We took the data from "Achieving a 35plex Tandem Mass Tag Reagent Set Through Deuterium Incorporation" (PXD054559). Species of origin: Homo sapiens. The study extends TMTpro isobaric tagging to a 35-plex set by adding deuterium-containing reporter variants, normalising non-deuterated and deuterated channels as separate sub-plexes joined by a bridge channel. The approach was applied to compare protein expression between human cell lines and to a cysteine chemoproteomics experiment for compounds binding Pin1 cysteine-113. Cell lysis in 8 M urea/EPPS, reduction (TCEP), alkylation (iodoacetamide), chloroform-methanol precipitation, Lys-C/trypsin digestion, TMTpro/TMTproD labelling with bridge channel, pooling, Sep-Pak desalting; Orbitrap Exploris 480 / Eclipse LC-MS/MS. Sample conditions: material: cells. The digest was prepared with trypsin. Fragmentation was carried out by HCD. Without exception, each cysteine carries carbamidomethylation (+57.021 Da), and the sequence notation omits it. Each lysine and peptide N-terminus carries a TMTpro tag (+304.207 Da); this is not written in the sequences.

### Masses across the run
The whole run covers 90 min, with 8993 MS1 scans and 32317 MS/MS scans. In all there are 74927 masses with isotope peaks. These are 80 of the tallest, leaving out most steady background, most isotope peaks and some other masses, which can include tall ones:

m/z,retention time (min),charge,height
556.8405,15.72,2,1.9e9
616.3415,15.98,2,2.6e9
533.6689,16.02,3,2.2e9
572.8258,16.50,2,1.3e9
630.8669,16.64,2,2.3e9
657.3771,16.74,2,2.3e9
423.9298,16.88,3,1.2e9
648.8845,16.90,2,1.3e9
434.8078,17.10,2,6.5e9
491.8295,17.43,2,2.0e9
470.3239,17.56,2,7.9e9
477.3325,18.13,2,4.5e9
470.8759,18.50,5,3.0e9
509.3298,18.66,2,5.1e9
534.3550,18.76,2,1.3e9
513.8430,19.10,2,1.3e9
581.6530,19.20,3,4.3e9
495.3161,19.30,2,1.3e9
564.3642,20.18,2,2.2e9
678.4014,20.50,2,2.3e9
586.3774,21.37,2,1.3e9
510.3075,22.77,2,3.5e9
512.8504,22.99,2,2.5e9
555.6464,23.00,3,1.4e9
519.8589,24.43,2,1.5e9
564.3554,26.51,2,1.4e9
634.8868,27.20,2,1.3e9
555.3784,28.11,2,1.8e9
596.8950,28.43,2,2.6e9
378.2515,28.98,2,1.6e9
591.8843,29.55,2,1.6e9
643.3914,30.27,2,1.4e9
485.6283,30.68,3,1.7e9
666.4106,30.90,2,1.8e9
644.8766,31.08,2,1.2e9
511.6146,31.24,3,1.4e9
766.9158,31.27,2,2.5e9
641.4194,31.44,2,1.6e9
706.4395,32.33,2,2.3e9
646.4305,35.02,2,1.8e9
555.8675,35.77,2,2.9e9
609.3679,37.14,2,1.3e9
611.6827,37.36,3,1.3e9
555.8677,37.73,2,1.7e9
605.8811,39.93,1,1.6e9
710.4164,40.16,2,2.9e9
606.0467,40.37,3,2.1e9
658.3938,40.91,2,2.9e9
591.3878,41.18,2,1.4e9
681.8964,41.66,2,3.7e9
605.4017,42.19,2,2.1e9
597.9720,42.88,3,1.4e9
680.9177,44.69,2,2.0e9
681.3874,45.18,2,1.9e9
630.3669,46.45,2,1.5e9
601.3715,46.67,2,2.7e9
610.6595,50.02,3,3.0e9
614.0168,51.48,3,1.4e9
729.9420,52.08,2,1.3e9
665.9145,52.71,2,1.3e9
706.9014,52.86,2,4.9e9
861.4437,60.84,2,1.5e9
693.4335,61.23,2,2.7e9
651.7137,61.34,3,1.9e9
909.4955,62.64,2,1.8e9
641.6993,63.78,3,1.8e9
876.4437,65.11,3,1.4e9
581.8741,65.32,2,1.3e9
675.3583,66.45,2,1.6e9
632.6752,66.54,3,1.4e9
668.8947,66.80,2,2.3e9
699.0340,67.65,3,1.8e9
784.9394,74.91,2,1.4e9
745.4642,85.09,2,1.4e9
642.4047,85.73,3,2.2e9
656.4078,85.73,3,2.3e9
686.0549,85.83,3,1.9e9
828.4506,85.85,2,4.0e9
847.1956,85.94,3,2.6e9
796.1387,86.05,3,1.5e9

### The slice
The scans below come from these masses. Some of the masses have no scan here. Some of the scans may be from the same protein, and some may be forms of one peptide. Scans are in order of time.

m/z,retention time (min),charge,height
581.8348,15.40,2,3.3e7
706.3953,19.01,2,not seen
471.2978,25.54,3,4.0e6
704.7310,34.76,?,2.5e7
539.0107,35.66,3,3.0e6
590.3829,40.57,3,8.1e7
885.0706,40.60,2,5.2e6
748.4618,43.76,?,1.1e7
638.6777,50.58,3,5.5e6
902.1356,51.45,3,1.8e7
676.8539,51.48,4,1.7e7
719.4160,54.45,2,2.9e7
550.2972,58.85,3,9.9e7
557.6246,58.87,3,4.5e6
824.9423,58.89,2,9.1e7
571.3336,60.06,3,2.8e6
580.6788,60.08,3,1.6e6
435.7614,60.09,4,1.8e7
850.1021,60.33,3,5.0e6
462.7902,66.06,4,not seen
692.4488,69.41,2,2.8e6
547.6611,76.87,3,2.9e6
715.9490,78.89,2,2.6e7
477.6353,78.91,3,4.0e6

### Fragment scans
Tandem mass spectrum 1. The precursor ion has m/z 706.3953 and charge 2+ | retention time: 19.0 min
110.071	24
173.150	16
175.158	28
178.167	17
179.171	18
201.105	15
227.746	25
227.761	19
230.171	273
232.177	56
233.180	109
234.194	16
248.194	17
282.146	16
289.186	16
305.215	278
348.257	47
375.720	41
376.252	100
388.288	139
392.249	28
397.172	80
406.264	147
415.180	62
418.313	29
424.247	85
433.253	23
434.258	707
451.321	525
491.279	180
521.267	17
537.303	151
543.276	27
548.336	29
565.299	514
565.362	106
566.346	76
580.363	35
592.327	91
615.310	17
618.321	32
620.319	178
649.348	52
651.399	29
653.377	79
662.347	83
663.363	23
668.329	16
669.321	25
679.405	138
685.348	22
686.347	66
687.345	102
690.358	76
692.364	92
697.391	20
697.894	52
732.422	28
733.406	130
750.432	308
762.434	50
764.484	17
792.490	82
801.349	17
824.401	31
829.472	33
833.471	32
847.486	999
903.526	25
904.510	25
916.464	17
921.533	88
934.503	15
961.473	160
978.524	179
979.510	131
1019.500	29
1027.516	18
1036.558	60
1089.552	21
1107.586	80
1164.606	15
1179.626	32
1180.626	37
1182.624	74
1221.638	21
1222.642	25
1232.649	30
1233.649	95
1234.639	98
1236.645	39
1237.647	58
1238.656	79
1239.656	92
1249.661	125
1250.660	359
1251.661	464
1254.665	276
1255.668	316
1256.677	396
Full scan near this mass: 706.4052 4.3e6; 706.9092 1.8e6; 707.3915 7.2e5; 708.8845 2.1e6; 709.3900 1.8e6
Best match: EMPPSDK
Confidence: 90%
Matched peaks:
* 451.321 = y1
* 566.346 = y2
* 653.377 = y3
* 750.432 = y4
* 375.720 = y4^2+
* 847.486 = y5
* 424.247 = y5^2+
* 978.524 = y6
* 434.258 = b1
* 565.299 = b2
* 662.347 = b3
* 548.336 = y2-H2O
* 732.422 = y4-H2O
* 733.406 = y4-NH3
* 829.472 = y5-H2O
* 406.264 = a1
* 537.303 = a2
* 697.391 = precursor-H2O^2+
* 282.146 = int(PPS)
* 397.172 = int(PPSD)
* 305.215 = intact tag
Apparently also in the isolation window: ADELNNK, charge 2, m/z 706.41; its peaks: b2 491.279, y2 565.362, b3 620.319, y3 679.405, y4 792.490, y5 921.533, y6 1036.558

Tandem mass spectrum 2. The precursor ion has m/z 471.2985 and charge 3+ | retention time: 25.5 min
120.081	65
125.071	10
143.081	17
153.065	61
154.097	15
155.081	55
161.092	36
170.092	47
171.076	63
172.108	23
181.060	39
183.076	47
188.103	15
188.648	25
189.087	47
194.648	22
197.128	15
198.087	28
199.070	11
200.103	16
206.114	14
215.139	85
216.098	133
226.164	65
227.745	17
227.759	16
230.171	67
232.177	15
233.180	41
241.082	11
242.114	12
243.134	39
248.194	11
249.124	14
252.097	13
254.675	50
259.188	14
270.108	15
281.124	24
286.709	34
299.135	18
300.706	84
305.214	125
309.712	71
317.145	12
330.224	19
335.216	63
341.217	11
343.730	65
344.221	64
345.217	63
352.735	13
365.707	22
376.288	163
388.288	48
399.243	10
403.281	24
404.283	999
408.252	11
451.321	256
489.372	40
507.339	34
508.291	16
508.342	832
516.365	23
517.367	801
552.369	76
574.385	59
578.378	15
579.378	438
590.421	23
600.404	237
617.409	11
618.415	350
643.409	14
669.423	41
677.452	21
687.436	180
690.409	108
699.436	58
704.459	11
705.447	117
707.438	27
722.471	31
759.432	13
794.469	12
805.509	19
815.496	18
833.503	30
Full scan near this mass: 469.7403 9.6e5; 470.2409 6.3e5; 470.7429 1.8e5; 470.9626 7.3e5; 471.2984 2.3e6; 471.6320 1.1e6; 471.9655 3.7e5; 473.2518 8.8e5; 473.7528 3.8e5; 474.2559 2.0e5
Best match: VITSQAGK
Confidence: 99%
Matched peaks:
* 451.321 = y1
* 226.164 = y1^2+
* 508.342 = y2
* 254.675 = y2^2+
* 579.378 = y3
* 707.438 = y4
* 794.469 = y5
* 404.283 = b1
* 517.367 = b2
* 618.415 = b3
* 705.447 = b4
* 833.503 = b5
* 690.409 = y4-NH3
* 600.404 = b3-H2O
* 687.436 = b4-H2O
* 815.496 = b5-H2O
* 376.288 = a1
* 489.372 = a2
* 590.421 = a3
* 677.452 = a4
* 805.509 = a5
* 161.092 = int(TS-CO)
* 171.076 = int(TS-H2O)
* 172.108 = int(QA-CO)
* 188.103 = int(SQ-CO)
* 189.087 = int(TS)
* 197.128 = int(IT-H2O)
* 198.087 = int(SQ-H2O)
* 200.103 = int(QA)
* 215.139 = int(IT)
* 216.098 = int(SQ)
* 299.135 = int(TSQ-H2O)
* 317.145 = int(TSQ)
* 305.214 = intact tag

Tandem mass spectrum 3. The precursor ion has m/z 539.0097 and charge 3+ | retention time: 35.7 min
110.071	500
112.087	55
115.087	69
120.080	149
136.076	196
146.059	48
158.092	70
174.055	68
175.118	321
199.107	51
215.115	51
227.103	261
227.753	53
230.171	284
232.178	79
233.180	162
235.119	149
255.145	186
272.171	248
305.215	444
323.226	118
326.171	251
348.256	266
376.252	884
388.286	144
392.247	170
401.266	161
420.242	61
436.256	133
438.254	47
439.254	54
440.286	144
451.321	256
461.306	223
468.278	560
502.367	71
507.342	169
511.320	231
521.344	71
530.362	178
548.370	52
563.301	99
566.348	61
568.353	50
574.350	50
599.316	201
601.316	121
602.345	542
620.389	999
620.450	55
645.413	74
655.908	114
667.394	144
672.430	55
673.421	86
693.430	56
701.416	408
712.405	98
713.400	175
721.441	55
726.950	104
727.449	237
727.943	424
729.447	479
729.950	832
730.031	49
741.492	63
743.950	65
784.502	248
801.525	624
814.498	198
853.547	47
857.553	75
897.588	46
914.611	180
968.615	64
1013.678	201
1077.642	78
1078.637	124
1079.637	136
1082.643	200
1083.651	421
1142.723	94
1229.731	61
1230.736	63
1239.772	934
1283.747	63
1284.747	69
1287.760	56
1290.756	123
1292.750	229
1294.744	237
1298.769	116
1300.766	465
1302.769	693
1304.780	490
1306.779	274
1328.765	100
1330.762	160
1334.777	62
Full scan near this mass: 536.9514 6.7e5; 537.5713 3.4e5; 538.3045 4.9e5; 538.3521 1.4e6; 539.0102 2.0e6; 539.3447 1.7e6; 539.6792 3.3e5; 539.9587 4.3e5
Best match: APEVLPKPR
Confidence: 99%
Matched peaks:
* 175.118 = y1
* 272.171 = y2
* 801.525 = y4
* 401.266 = y4^2+
* 914.611 = y5
* 1013.678 = y6
* 507.342 = y6^2+
* 1142.723 = y7
* 1239.772 = y8
* 620.389 = y8^2+
* 376.252 = b1
* 602.345 = b3
* 701.416 = b4
* 814.498 = b5
* 672.430 = b7^2+
* 158.092 = y1-NH3
* 255.145 = y2-NH3
* 784.502 = y4-NH3
* 897.588 = y5-NH3
* 348.256 = a1
* 574.350 = a3
* 673.421 = a4
* 326.171 = int(PEV)
* 439.254 = int(PEVL)
* 968.615 = int(PEVLPK)
* 112.087 = imm. R-NH3
* 305.215 = intact tag

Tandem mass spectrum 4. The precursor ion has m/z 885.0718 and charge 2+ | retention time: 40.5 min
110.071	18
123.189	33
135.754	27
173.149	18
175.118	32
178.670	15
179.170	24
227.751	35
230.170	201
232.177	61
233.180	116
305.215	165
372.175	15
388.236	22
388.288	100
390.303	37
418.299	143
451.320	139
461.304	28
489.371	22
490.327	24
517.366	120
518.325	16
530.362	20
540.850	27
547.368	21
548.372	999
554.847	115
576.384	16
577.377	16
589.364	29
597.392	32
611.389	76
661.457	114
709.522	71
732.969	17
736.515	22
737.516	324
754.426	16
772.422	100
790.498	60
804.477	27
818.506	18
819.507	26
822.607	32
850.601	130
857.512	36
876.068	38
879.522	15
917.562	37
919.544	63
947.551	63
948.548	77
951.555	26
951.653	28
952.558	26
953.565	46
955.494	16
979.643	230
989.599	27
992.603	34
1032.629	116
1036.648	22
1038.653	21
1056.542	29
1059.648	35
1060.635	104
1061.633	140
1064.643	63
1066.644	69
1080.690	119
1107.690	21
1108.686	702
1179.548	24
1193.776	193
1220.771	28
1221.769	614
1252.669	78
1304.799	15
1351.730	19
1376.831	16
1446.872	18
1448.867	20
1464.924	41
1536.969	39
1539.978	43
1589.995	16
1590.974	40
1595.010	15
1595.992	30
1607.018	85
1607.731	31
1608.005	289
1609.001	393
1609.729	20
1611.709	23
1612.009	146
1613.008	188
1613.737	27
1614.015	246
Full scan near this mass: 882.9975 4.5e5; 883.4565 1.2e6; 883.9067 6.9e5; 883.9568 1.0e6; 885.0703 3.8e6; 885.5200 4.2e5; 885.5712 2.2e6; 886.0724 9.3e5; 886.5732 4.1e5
Best match: KLEEIPK
Confidence: 99%
Matched peaks:
* 451.320 = y1
* 548.372 = y2
* 661.457 = y3
* 790.498 = y4
* 919.544 = y5
* 1032.629 = y6
* 737.516 = b1
* 850.601 = b2
* 979.643 = b3
* 1108.686 = b4
* 554.847 = b4^2+
* 1221.769 = b5
* 611.389 = b5^2+
* 530.362 = y2-H2O
* 709.522 = a1
* 822.607 = a2
* 951.653 = a3
* 1080.690 = a4
* 1193.776 = a5
* 876.068 = precursor-H2O^2+
* 372.175 = int(LEE)
* 305.215 = intact tag

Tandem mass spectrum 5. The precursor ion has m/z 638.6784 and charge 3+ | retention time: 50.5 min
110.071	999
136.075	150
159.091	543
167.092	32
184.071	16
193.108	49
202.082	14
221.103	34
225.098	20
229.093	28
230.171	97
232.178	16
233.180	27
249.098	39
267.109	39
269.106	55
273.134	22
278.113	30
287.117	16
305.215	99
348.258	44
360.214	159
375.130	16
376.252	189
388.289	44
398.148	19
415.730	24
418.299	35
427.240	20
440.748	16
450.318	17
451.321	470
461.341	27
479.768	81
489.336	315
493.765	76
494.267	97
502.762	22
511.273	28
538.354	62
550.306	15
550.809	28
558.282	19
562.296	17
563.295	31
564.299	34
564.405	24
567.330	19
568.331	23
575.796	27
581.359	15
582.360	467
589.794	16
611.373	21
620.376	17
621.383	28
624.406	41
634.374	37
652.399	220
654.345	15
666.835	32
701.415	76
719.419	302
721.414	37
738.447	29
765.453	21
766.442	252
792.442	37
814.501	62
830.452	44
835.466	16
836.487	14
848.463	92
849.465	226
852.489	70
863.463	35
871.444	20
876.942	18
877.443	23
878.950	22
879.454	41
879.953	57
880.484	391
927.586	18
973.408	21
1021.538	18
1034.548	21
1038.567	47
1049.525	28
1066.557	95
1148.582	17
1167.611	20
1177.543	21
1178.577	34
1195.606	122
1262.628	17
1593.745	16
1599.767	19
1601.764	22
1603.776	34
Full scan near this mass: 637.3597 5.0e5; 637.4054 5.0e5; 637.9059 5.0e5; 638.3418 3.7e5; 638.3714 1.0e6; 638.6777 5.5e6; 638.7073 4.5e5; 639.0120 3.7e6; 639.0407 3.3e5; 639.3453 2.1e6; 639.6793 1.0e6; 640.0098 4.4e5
Best match: ALYNNWEHMK
Confidence: 99%
Matched peaks:
* 451.321 = y1
* 582.360 = y2
* 719.419 = y3
* 360.214 = y3^2+
* 848.463 = y4
* 1034.548 = y5
* 1148.582 = y6
* 1262.628 = y7
* 376.252 = b1
* 489.336 = b2
* 652.399 = b3
* 766.442 = b4
* 880.484 = b5
* 1066.557 = b6
* 1195.606 = b7
* 666.835 = b8^2+
* 830.452 = y4-H2O
* 415.730 = y4-H2O^2+
* 863.463 = b5-NH3
* 1178.577 = b7-NH3
* 348.258 = a1
* 461.341 = a2
* 624.406 = a3
* 738.447 = a4
* 852.489 = a5
* 1038.567 = a6
* 1167.611 = a7
* 229.093 = int(NN)
* 249.098 = int(EH-H2O)
* 267.109 = int(EH)
* 269.106 = int(HM)
* 278.113 = int(YN)
* 398.148 = int(EHM)
* 110.071 = imm. H
* 136.075 = imm. Y
* 159.091 = imm. W
* 305.215 = intact tag

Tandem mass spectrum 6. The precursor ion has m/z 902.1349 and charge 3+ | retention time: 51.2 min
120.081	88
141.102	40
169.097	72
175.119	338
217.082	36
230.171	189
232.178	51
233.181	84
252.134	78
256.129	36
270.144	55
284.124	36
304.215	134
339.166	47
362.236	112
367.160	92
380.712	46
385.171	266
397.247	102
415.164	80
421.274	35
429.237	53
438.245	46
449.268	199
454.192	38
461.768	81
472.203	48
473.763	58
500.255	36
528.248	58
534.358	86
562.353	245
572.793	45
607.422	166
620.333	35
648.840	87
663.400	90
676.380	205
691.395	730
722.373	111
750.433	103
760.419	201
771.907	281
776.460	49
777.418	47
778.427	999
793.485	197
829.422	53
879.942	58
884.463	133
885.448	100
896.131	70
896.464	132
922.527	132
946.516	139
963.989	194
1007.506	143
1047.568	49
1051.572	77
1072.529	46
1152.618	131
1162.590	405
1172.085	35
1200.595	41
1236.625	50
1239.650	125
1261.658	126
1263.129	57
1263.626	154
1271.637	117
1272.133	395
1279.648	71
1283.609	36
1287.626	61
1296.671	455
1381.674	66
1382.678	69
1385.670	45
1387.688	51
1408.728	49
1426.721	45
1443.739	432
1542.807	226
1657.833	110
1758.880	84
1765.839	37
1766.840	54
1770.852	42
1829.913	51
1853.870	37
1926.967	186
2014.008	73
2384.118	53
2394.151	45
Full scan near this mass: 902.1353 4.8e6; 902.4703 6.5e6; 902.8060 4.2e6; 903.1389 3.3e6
Best match: GSLESPATDVFGSTEEGEKR
Confidence: 99%
Matched peaks:
* 175.119 = y1
* 607.422 = y2
* 304.215 = y2^2+
* 793.485 = y4
* 397.247 = y4^2+
* 922.527 = y5
* 461.768 = y5^2+
* 1051.572 = y6
* 1152.618 = y7
* 1239.650 = y8
* 620.333 = y8^2+
* 1296.671 = y9
* 648.840 = y9^2+
* 1443.739 = y10
* 722.373 = y10^2+
* 1542.807 = y11
* 771.907 = y11^2+
* 1657.833 = y12
* 829.422 = y12^2+
* 1758.880 = y13
* 879.942 = y13^2+
* 1829.913 = y14
* 1926.967 = y15
* 963.989 = y15^2+
* 2014.008 = y16
* 1007.506 = y16^2+
* 1172.085 = y19^2+
* 362.236 = b1
* 449.268 = b2
* 562.353 = b3
* 691.395 = b4
* 778.427 = b5
* 946.516 = b7
* 1047.568 = b8
* 1162.590 = b9
* 1261.658 = b10
* 1408.728 = b11
* 776.460 = y4-NH3
* 1279.648 = y9-NH3
* 1426.721 = y10-NH3
* 760.419 = b5-H2O
* 421.274 = a2
* 534.358 = a3
* 663.400 = a4
* 750.433 = a5
* 896.131 = precursor-H2O^3+
* 896.464 = precursor-NH3^3+
* 141.102 = int(PA-CO)
* 169.097 = int(PA)
* 217.082 = int(ES)
* 252.134 = int(PAT-H2O)
* 256.129 = int(SPA)
* 270.144 = int(PAT)
* 385.171 = int(ESPA)
* 120.081 = imm. F

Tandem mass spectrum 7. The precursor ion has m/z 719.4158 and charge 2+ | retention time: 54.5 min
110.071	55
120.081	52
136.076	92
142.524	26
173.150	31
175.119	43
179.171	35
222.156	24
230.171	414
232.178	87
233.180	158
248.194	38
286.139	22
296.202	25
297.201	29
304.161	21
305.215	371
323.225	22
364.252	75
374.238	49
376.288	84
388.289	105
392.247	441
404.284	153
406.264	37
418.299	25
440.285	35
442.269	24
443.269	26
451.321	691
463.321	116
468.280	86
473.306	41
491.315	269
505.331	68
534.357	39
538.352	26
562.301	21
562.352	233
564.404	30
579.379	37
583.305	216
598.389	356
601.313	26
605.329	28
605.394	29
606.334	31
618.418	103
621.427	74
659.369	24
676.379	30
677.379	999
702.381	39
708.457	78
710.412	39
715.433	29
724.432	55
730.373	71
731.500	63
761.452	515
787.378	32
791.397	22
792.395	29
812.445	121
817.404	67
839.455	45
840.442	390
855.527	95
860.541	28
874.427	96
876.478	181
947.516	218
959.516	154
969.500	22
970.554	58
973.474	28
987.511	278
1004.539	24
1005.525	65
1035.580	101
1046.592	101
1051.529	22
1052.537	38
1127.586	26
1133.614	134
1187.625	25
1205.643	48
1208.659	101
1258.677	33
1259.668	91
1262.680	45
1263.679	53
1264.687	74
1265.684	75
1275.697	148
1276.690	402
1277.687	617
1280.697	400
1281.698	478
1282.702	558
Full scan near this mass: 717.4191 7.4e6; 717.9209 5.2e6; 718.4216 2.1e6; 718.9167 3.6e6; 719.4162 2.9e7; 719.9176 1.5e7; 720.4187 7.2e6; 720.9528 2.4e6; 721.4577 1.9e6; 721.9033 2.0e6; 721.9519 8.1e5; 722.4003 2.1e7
Best match: YDFSGLK
Confidence: 99%
Matched peaks:
* 451.321 = y1
* 564.404 = y2
* 621.427 = y3
* 708.457 = y4
* 855.527 = y5
* 970.554 = y6
* 468.280 = b1
* 583.305 = b2
* 730.373 = b3
* 817.404 = b4
* 874.427 = b5
* 987.511 = b6
* 969.500 = b6-H2O
* 440.285 = a1
* 702.381 = a3
* 959.516 = a6
* 710.412 = precursor-H2O^2+
* 120.081 = imm. F
* 136.076 = imm. Y
* 305.215 = intact tag

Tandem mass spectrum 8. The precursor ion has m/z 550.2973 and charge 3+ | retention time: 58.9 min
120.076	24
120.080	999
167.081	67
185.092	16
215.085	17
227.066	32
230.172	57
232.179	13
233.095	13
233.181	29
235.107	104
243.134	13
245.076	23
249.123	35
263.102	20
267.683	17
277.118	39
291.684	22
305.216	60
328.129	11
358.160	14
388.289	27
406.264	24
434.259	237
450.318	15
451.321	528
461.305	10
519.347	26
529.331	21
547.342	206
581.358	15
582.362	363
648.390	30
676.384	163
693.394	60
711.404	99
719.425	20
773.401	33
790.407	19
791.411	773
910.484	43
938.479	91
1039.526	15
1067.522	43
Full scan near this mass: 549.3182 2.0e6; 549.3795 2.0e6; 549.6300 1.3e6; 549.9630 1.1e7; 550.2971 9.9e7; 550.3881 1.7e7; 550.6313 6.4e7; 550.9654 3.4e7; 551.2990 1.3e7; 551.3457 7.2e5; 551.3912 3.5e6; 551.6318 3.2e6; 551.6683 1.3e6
Best match: ELEDFEMK
Confidence: 99%
Matched peaks:
* 451.321 = y1
* 582.362 = y2
* 291.684 = y2^2+
* 711.404 = y3
* 434.259 = b1
* 547.342 = b2
* 676.384 = b3
* 791.411 = b4
* 938.479 = b5
* 1067.522 = b6
* 693.394 = y3-H2O
* 529.331 = b2-H2O
* 773.401 = b4-H2O
* 406.264 = a1
* 519.347 = a2
* 648.390 = a3
* 910.484 = a5
* 1039.526 = a6
* 227.066 = int(ED-H2O)
* 235.107 = int(DF-CO)
* 243.134 = int(LE)
* 245.076 = int(ED)
* 249.123 = int(FE-CO)
* 263.102 = int(DF)
* 277.118 = int(FE)
* 358.160 = int(LED)
* 120.080 = imm. F
* 305.216 = intact tag

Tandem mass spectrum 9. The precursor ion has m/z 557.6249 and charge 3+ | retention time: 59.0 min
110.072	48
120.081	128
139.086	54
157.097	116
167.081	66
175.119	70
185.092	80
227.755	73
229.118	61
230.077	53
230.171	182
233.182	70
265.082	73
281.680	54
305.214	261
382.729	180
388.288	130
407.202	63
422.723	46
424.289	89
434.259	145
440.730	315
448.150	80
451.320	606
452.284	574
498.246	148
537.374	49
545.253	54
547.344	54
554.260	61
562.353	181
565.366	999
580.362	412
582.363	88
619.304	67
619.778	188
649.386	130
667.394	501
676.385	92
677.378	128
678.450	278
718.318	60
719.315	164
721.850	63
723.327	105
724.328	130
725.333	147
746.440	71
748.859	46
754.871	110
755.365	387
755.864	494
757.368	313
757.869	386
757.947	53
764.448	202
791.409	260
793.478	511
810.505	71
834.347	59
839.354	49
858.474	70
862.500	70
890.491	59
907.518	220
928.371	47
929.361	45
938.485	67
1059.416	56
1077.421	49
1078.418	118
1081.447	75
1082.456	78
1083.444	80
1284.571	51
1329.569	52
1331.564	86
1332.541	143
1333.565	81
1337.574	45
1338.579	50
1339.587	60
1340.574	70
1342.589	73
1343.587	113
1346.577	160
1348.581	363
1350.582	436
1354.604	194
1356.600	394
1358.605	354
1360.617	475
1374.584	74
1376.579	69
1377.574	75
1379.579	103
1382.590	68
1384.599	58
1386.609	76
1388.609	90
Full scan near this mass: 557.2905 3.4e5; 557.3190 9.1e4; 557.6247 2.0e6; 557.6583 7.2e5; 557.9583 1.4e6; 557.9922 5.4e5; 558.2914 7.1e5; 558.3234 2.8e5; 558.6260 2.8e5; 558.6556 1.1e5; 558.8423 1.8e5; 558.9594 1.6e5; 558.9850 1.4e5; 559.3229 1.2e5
Best match: ELEDFEMK with a sodium ion in place of a proton (+21.982 Da) (unlocalised)
Confidence: 40%
Matched peaks:
* 451.320 = y1
* 582.363 = y2
* 440.730 = y4^2+
* 498.246 = y5^2+
* 619.304 = y7^2+
* 434.259 = b1
* 547.344 = b2
* 676.385 = b3
* 791.409 = b4
* 938.485 = b5
* 554.260 = y6-NH3^2+
* 120.081 = imm. F
* 305.214 = intact tag

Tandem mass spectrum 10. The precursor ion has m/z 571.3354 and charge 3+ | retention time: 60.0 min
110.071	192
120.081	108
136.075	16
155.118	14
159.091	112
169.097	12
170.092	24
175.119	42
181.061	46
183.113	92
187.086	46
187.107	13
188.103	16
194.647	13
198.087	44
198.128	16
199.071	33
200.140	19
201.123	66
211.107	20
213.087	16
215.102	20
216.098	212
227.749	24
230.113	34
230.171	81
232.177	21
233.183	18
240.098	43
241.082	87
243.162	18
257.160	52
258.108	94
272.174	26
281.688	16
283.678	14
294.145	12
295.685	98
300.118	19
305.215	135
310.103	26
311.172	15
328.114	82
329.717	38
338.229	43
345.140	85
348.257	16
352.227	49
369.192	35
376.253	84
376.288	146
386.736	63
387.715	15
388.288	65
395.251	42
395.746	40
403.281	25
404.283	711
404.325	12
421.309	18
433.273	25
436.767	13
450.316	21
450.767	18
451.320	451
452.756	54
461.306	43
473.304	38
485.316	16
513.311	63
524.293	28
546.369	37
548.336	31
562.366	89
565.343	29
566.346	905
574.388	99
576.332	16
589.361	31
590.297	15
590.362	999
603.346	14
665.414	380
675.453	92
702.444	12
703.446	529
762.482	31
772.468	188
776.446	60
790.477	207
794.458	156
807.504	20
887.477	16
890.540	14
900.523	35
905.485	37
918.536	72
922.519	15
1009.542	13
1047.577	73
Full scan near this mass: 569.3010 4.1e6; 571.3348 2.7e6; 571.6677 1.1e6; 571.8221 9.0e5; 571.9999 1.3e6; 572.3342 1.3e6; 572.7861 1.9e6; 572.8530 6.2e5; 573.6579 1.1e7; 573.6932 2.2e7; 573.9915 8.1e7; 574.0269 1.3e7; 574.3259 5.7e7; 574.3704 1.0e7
Best match: VWLSQEVDK
Confidence: 99%
Matched peaks:
* 451.320 = y1
* 566.346 = y2
* 283.678 = y2^2+
* 665.414 = y3
* 794.458 = y4
* 922.519 = y5
* 1009.542 = y6
* 404.283 = b1
* 590.362 = b2
* 703.446 = b3
* 790.477 = b4
* 918.536 = b5
* 1047.577 = b6
* 548.336 = y2-H2O
* 776.446 = y4-H2O
* 905.485 = y5-NH3
* 452.756 = y5-H2O^2+
* 772.468 = b4-H2O
* 900.523 = b5-H2O
* 376.288 = a1
* 562.366 = a2
* 675.453 = a3
* 762.482 = a4
* 890.540 = a5
* 183.113 = int(LS-H2O)
* 187.107 = int(VD-CO)
* 188.103 = int(SQ-CO)
* 198.087 = int(SQ-H2O)
* 201.123 = int(LS)
* 215.102 = int(VD)
* 216.098 = int(SQ)
* 230.113 = int(QE-CO)
* 240.098 = int(QE-H2O)
* 258.108 = int(QE)
* 345.140 = int(SQE)
* 159.091 = imm. W
* 305.215 = intact tag

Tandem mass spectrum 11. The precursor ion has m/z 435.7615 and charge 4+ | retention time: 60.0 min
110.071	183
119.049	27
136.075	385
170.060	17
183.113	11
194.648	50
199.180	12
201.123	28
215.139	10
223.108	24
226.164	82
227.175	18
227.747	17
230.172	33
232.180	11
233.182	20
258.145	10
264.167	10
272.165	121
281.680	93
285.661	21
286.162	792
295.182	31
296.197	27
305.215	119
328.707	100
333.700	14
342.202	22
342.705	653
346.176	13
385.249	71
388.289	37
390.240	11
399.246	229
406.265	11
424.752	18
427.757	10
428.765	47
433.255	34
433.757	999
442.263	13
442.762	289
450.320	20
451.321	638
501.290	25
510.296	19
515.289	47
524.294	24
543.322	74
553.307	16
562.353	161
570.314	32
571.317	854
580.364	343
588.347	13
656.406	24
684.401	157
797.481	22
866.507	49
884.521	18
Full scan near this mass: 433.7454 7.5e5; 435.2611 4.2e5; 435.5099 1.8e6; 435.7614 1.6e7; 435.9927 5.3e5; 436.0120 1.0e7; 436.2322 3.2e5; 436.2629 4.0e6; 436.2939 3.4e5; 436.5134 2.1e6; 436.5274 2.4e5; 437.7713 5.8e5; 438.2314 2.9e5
Best match: EHLLSYLEK
Confidence: 99%
Matched peaks:
* 451.321 = y1
* 226.164 = y1^2+
* 580.364 = y2
* 571.317 = b2
* 286.162 = b2^2+
* 684.401 = b3
* 342.705 = b3^2+
* 797.481 = b4
* 399.246 = b4^2+
* 884.521 = b5
* 442.762 = b5^2+
* 524.294 = b6^2+
* 562.353 = y2-H2O
* 281.680 = y2-H2O^2+
* 553.307 = b2-H2O
* 333.700 = b3-H2O^2+
* 390.240 = b4-H2O^2+
* 866.507 = b5-H2O
* 433.757 = b5-H2O^2+
* 515.289 = b6-H2O^2+
* 406.265 = a1
* 543.322 = a2
* 656.406 = a3
* 183.113 = int(LS-H2O)
* 199.180 = int(LL-CO)
* 201.123 = int(LS)
* 227.175 = int(LL)
* 110.071 = imm. H
* 136.075 = imm. Y
* 305.215 = intact tag

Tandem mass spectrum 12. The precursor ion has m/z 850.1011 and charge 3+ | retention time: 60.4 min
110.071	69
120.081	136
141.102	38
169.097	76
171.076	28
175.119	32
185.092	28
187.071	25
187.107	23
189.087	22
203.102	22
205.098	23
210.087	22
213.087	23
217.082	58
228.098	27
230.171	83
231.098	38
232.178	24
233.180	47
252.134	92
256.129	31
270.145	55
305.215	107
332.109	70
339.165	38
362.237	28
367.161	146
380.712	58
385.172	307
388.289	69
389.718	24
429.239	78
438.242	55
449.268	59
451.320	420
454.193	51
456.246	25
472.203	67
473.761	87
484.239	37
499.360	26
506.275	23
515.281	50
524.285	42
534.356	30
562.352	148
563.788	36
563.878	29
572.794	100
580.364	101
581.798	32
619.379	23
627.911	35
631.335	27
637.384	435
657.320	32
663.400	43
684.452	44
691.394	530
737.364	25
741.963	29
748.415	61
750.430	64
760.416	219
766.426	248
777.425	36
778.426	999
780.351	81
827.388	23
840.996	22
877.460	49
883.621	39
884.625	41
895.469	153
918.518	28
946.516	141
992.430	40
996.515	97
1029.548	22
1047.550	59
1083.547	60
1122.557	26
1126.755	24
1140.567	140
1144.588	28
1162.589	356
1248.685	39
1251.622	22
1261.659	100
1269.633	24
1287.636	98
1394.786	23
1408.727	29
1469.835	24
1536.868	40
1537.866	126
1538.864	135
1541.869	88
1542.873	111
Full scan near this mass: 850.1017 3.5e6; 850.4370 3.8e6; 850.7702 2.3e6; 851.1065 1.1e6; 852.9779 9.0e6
Relative to scan 6, the neutral mass is about 156.10 Da lighter. The peaks in common include scan 6's b2, b3, b4, b5, b7, b9, b10 and b11. Moved by the same mass: that scan's y2 to 451.320 (y1 here), y4 to 637.384 (y3 here), y5 to 766.426 (y4 here), y6 to 895.469 (y5 here), y7 to 996.515 (y6 here).
Best match: GSLESPATDVFGSTEEGEK
Confidence: 99%
Matched peaks:
* 451.320 = y1
* 580.364 = y2
* 637.384 = y3
* 766.426 = y4
* 895.469 = y5
* 996.515 = y6
* 1083.547 = y7
* 1140.567 = y8
* 1287.636 = y9
* 362.237 = b1
* 449.268 = b2
* 562.352 = b3
* 691.394 = b4
* 778.426 = b5
* 946.516 = b7
* 1162.589 = b9
* 1261.659 = b10
* 1408.727 = b11
* 619.379 = y3-H2O
* 748.415 = y4-H2O
* 877.460 = y5-H2O
* 1122.557 = y8-H2O
* 1269.633 = y9-H2O
* 760.416 = b5-H2O
* 1029.548 = b8-H2O
* 1144.588 = b9-H2O
* 534.356 = a3
* 663.400 = a4
* 750.430 = a5
* 918.518 = a7
* 141.102 = int(PA-CO)
* 169.097 = int(PA)
* 171.076 = int(ST-H2O)
* 185.092 = int(SP)
* 187.071 = int(EG)
* 189.087 = int(ST)
* 203.102 = int(TE-CO)
* 205.098 = int(FG)
* 213.087 = int(TE-H2O)
* 217.082 = int(ES)
* 231.098 = int(TE)
* 252.134 = int(PAT-H2O)
* 256.129 = int(SPA)
* 270.145 = int(PAT)
* 385.172 = int(ESPA)
* 484.239 = int(PATDV)
* 120.081 = imm. F
* 305.215 = intact tag

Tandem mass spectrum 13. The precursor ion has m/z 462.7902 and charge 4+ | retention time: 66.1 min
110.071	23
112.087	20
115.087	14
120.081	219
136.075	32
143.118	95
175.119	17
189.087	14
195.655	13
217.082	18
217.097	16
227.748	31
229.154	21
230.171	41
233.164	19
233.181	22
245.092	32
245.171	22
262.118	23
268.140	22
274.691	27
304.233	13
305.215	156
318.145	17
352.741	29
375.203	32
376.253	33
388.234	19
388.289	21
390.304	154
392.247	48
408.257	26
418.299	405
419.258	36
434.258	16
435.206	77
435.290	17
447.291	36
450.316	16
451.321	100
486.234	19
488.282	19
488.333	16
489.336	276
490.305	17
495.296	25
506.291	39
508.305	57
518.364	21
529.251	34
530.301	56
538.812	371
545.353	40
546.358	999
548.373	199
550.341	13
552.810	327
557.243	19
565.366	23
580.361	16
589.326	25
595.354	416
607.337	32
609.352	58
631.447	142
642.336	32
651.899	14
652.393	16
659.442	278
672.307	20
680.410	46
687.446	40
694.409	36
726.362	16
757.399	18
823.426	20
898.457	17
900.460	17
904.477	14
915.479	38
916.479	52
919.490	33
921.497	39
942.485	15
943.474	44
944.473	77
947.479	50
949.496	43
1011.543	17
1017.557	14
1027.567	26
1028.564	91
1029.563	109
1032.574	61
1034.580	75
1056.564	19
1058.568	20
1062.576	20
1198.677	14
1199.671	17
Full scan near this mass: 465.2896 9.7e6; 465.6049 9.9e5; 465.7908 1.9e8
Best match: LAGIIN[Ammonia-loss]FQRPK
Confidence: 60%
Also possible: LAGIINFQ[Ammonia-loss]RPK, 15%
Matched peaks for the first candidate:
* 451.321 = y1
* 548.373 = y2
* 274.691 = y2^2+
* 352.741 = y3^2+
* 490.305 = y5^2+
* 538.812 = y6^2+
* 595.354 = y7^2+
* 651.899 = y8^2+
* 680.410 = y9^2+
* 418.299 = b1
* 489.336 = b2
* 546.358 = b3
* 659.442 = b4
* 687.446 = y3-NH3
* 408.257 = y4-NH3^2+
* 530.301 = y6-NH3^2+
* 390.304 = a1
* 518.364 = a3
* 631.447 = a4
* 217.097 = int(N[Ammonia-loss]F-CO)
* 245.092 = int(N[Ammonia-loss]F)
* 486.234 = int(IN[Ammonia-loss]FQ)
* 529.251 = int(N[Ammonia-loss]FQR)
* 112.087 = imm. R-NH3
* 120.081 = imm. F
* 305.215 = intact tag

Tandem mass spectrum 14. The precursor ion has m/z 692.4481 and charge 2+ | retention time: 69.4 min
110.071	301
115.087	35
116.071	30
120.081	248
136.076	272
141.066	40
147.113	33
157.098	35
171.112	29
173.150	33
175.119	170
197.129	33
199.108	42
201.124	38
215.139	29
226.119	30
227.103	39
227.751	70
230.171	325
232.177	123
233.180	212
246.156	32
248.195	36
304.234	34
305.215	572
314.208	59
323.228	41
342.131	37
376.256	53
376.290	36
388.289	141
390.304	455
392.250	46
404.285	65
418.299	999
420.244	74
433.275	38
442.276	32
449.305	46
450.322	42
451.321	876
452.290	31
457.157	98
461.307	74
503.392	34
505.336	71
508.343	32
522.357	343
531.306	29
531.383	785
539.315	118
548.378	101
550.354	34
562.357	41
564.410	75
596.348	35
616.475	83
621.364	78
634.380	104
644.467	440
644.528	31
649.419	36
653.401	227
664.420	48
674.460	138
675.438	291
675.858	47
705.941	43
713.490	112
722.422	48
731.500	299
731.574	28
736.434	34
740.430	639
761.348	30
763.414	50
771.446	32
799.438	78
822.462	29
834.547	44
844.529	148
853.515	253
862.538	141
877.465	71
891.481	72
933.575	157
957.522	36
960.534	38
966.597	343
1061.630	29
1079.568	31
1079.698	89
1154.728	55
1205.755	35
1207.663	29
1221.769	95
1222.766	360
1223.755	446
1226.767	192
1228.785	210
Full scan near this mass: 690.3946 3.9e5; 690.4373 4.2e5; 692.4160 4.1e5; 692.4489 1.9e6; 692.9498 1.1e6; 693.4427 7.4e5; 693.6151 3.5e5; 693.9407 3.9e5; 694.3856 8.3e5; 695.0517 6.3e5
Best match: ILISMAK
Confidence: 99%
Matched peaks:
* 451.321 = y1
* 522.357 = y2
* 653.401 = y3
* 740.430 = y4
* 853.515 = y5
* 966.597 = y6
* 418.299 = b1
* 531.383 = b2
* 644.467 = b3
* 731.500 = b4
* 862.538 = b5
* 933.575 = b6
* 505.336 = y2-NH3
* 722.422 = y4-H2O
* 713.490 = b4-H2O
* 844.529 = b5-H2O
* 390.304 = a1
* 503.392 = a2
* 616.475 = a3
* 834.547 = a5
* 201.124 = int(IS)
* 314.208 = int(LIS)
* 305.215 = intact tag

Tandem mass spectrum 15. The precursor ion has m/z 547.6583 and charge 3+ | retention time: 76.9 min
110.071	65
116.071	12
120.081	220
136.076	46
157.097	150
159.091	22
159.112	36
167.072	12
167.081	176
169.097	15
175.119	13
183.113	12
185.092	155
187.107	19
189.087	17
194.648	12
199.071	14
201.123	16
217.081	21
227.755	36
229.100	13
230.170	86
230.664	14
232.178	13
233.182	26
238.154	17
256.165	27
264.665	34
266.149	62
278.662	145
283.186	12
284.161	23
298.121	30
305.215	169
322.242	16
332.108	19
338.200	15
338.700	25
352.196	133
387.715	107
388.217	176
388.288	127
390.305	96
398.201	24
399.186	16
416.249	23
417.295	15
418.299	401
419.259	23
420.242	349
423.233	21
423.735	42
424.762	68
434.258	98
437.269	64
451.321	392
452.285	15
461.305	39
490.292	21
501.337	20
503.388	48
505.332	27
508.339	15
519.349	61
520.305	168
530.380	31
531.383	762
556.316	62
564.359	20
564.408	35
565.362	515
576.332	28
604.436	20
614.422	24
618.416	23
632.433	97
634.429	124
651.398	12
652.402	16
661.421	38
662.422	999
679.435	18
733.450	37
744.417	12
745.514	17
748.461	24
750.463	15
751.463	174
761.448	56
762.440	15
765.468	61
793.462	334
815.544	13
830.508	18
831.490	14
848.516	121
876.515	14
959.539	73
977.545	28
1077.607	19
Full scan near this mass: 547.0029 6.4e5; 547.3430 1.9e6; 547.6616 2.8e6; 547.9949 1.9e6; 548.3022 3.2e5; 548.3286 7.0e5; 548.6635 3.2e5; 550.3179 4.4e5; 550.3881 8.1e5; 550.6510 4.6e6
Best match: LLMMPSVNK
Confidence: 90%
Matched peaks:
* 451.321 = y1
* 565.362 = y2
* 283.186 = y2^2+
* 751.463 = y4
* 848.516 = y5
* 424.762 = y5^2+
* 418.299 = b1
* 531.383 = b2
* 662.422 = b3
* 793.462 = b4
* 977.545 = b6
* 733.450 = y4-H2O
* 830.508 = y5-H2O
* 831.490 = y5-NH3
* 416.249 = y5-NH3^2+
* 959.539 = b6-H2O
* 390.305 = a1
* 503.388 = a2
* 634.429 = a3
* 765.468 = a4
* 157.097 = int(PS-CO)
* 159.112 = int(SV-CO)
* 167.081 = int(PS-H2O)
* 169.097 = int(SV-H2O)
* 185.092 = int(PS)
* 187.107 = int(SV)
* 229.100 = int(MP)
* 266.149 = int(PSV-H2O)
* 284.161 = int(PSV)
* 398.201 = int(PSVN)
* 305.215 = intact tag

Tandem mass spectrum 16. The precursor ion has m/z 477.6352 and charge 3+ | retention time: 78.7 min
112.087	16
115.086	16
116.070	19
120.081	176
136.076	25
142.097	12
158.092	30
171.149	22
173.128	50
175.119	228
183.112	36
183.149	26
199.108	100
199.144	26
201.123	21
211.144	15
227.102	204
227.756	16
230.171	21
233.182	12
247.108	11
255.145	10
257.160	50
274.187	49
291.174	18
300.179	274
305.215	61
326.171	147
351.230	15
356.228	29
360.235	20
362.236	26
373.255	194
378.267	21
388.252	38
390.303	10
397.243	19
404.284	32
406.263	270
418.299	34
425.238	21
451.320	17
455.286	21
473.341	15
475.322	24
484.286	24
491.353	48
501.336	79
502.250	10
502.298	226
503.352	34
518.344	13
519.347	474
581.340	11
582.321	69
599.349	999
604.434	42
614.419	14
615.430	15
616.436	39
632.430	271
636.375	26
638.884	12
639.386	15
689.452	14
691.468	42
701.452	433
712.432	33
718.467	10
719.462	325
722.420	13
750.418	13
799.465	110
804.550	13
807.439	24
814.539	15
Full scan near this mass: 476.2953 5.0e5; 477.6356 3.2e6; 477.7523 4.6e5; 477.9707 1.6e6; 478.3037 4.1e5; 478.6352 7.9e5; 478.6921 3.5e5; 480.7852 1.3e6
Best match: TLLSIPEVVR
Confidence: 99%
Matched peaks:
* 175.119 = y1
* 274.187 = y2
* 373.255 = y3
* 502.298 = y4
* 599.349 = y5
* 300.179 = y5^2+
* 712.432 = y6
* 799.465 = y7
* 406.263 = b1
* 519.347 = b2
* 632.430 = b3
* 719.462 = b4
* 158.092 = y1-NH3
* 257.160 = y2-NH3
* 356.228 = y3-NH3
* 484.286 = y4-H2O
* 581.340 = y5-H2O
* 582.321 = y5-NH3
* 291.174 = y5-H2O^2+
* 501.336 = b2-H2O
* 614.419 = b3-H2O
* 701.452 = b4-H2O
* 814.539 = b5-H2O
* 378.267 = a1
* 491.353 = a2
* 604.434 = a3
* 691.468 = a4
* 171.149 = int(VV-CO)
* 173.128 = int(LS-CO)
* 183.112 = int(LS-H2O)
* 183.149 = int(IP-CO)
* 199.108 = int(PE-CO)
* 199.144 = int(VV)
* 201.123 = int(LS)
* 211.144 = int(IP)
* 227.102 = int(PE)
* 326.171 = int(PEV)
* 425.238 = int(PEVV)
* 112.087 = imm. R-NH3
* 305.215 = intact tag

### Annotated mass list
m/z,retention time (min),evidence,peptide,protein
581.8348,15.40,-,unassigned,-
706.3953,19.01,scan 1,EMPPSDK,ABCF2
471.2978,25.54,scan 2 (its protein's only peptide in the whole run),VITSQAGK,MEF2D (rests on one peptide)
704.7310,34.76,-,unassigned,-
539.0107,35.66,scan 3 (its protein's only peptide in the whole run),APEVLPKPR,COX6C (rests on one peptide)
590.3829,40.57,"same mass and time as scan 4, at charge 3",KLEEIPK,PSMD12
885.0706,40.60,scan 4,KLEEIPK,PSMD12
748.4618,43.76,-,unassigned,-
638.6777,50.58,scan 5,ALYNNWEHMK,TIMM23
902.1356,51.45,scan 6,GSLESPATDVFGSTEEGEKR,PSMD12
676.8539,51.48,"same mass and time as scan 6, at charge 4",GSLESPATDVFGSTEEGEKR,PSMD12
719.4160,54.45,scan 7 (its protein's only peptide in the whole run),YDFSGLK,CERK (rests on one peptide)
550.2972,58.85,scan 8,ELEDFEMK,ABCF2
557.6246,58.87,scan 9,"ELEDFEMK, carrying a sodium ion in place of a proton (+21.982 Da) at an undetermined site (only a guess)","ABCF2, if the peptide is right"
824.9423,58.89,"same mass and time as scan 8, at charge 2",ELEDFEMK,ABCF2
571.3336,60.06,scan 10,VWLSQEVDK,SPAG5
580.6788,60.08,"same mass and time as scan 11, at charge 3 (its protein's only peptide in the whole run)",EHLLSYLEK,TMOD3 (rests on one peptide)
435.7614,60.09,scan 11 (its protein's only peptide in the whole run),EHLLSYLEK,TMOD3 (rests on one peptide)
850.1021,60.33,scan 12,GSLESPATDVFGSTEEGEK,PSMD12
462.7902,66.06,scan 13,LAGIIN[Ammonia-loss]FQRPK (uncertain),"PSMD12, if the peptide is right"
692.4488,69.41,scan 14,ILISMAK,CSPP1
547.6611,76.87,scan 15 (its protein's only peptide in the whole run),LLMMPSVNK,MAML1 (rests on one peptide)
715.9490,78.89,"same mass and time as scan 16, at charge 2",TLLSIPEVVR,SPAG5
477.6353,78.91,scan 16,TLLSIPEVVR,SPAG5

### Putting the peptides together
- Scans 1 and 8: 2 peptides of ATP-binding cassette sub-family F member 2 (ABCF2, Q9UG63). These scans cover residues 59-66 and 150-156 of its 623 residues. Scan 9 may belong here too.
- Scans 4, 6 and 12: 3 peptides of 26S proteasome non-ATPase regulatory subunit 12 (PSMD12, O00232). These scans cover residues 295-301 and 331-350 of its 456 residues. Scan 13 may belong here too.
- Scans 10 and 16: 2 peptides of Sperm-associated antigen 5 (SPAG5, Q96R06). These scans cover residues 1113-1121 and 1171-1180 of its 1193 residues.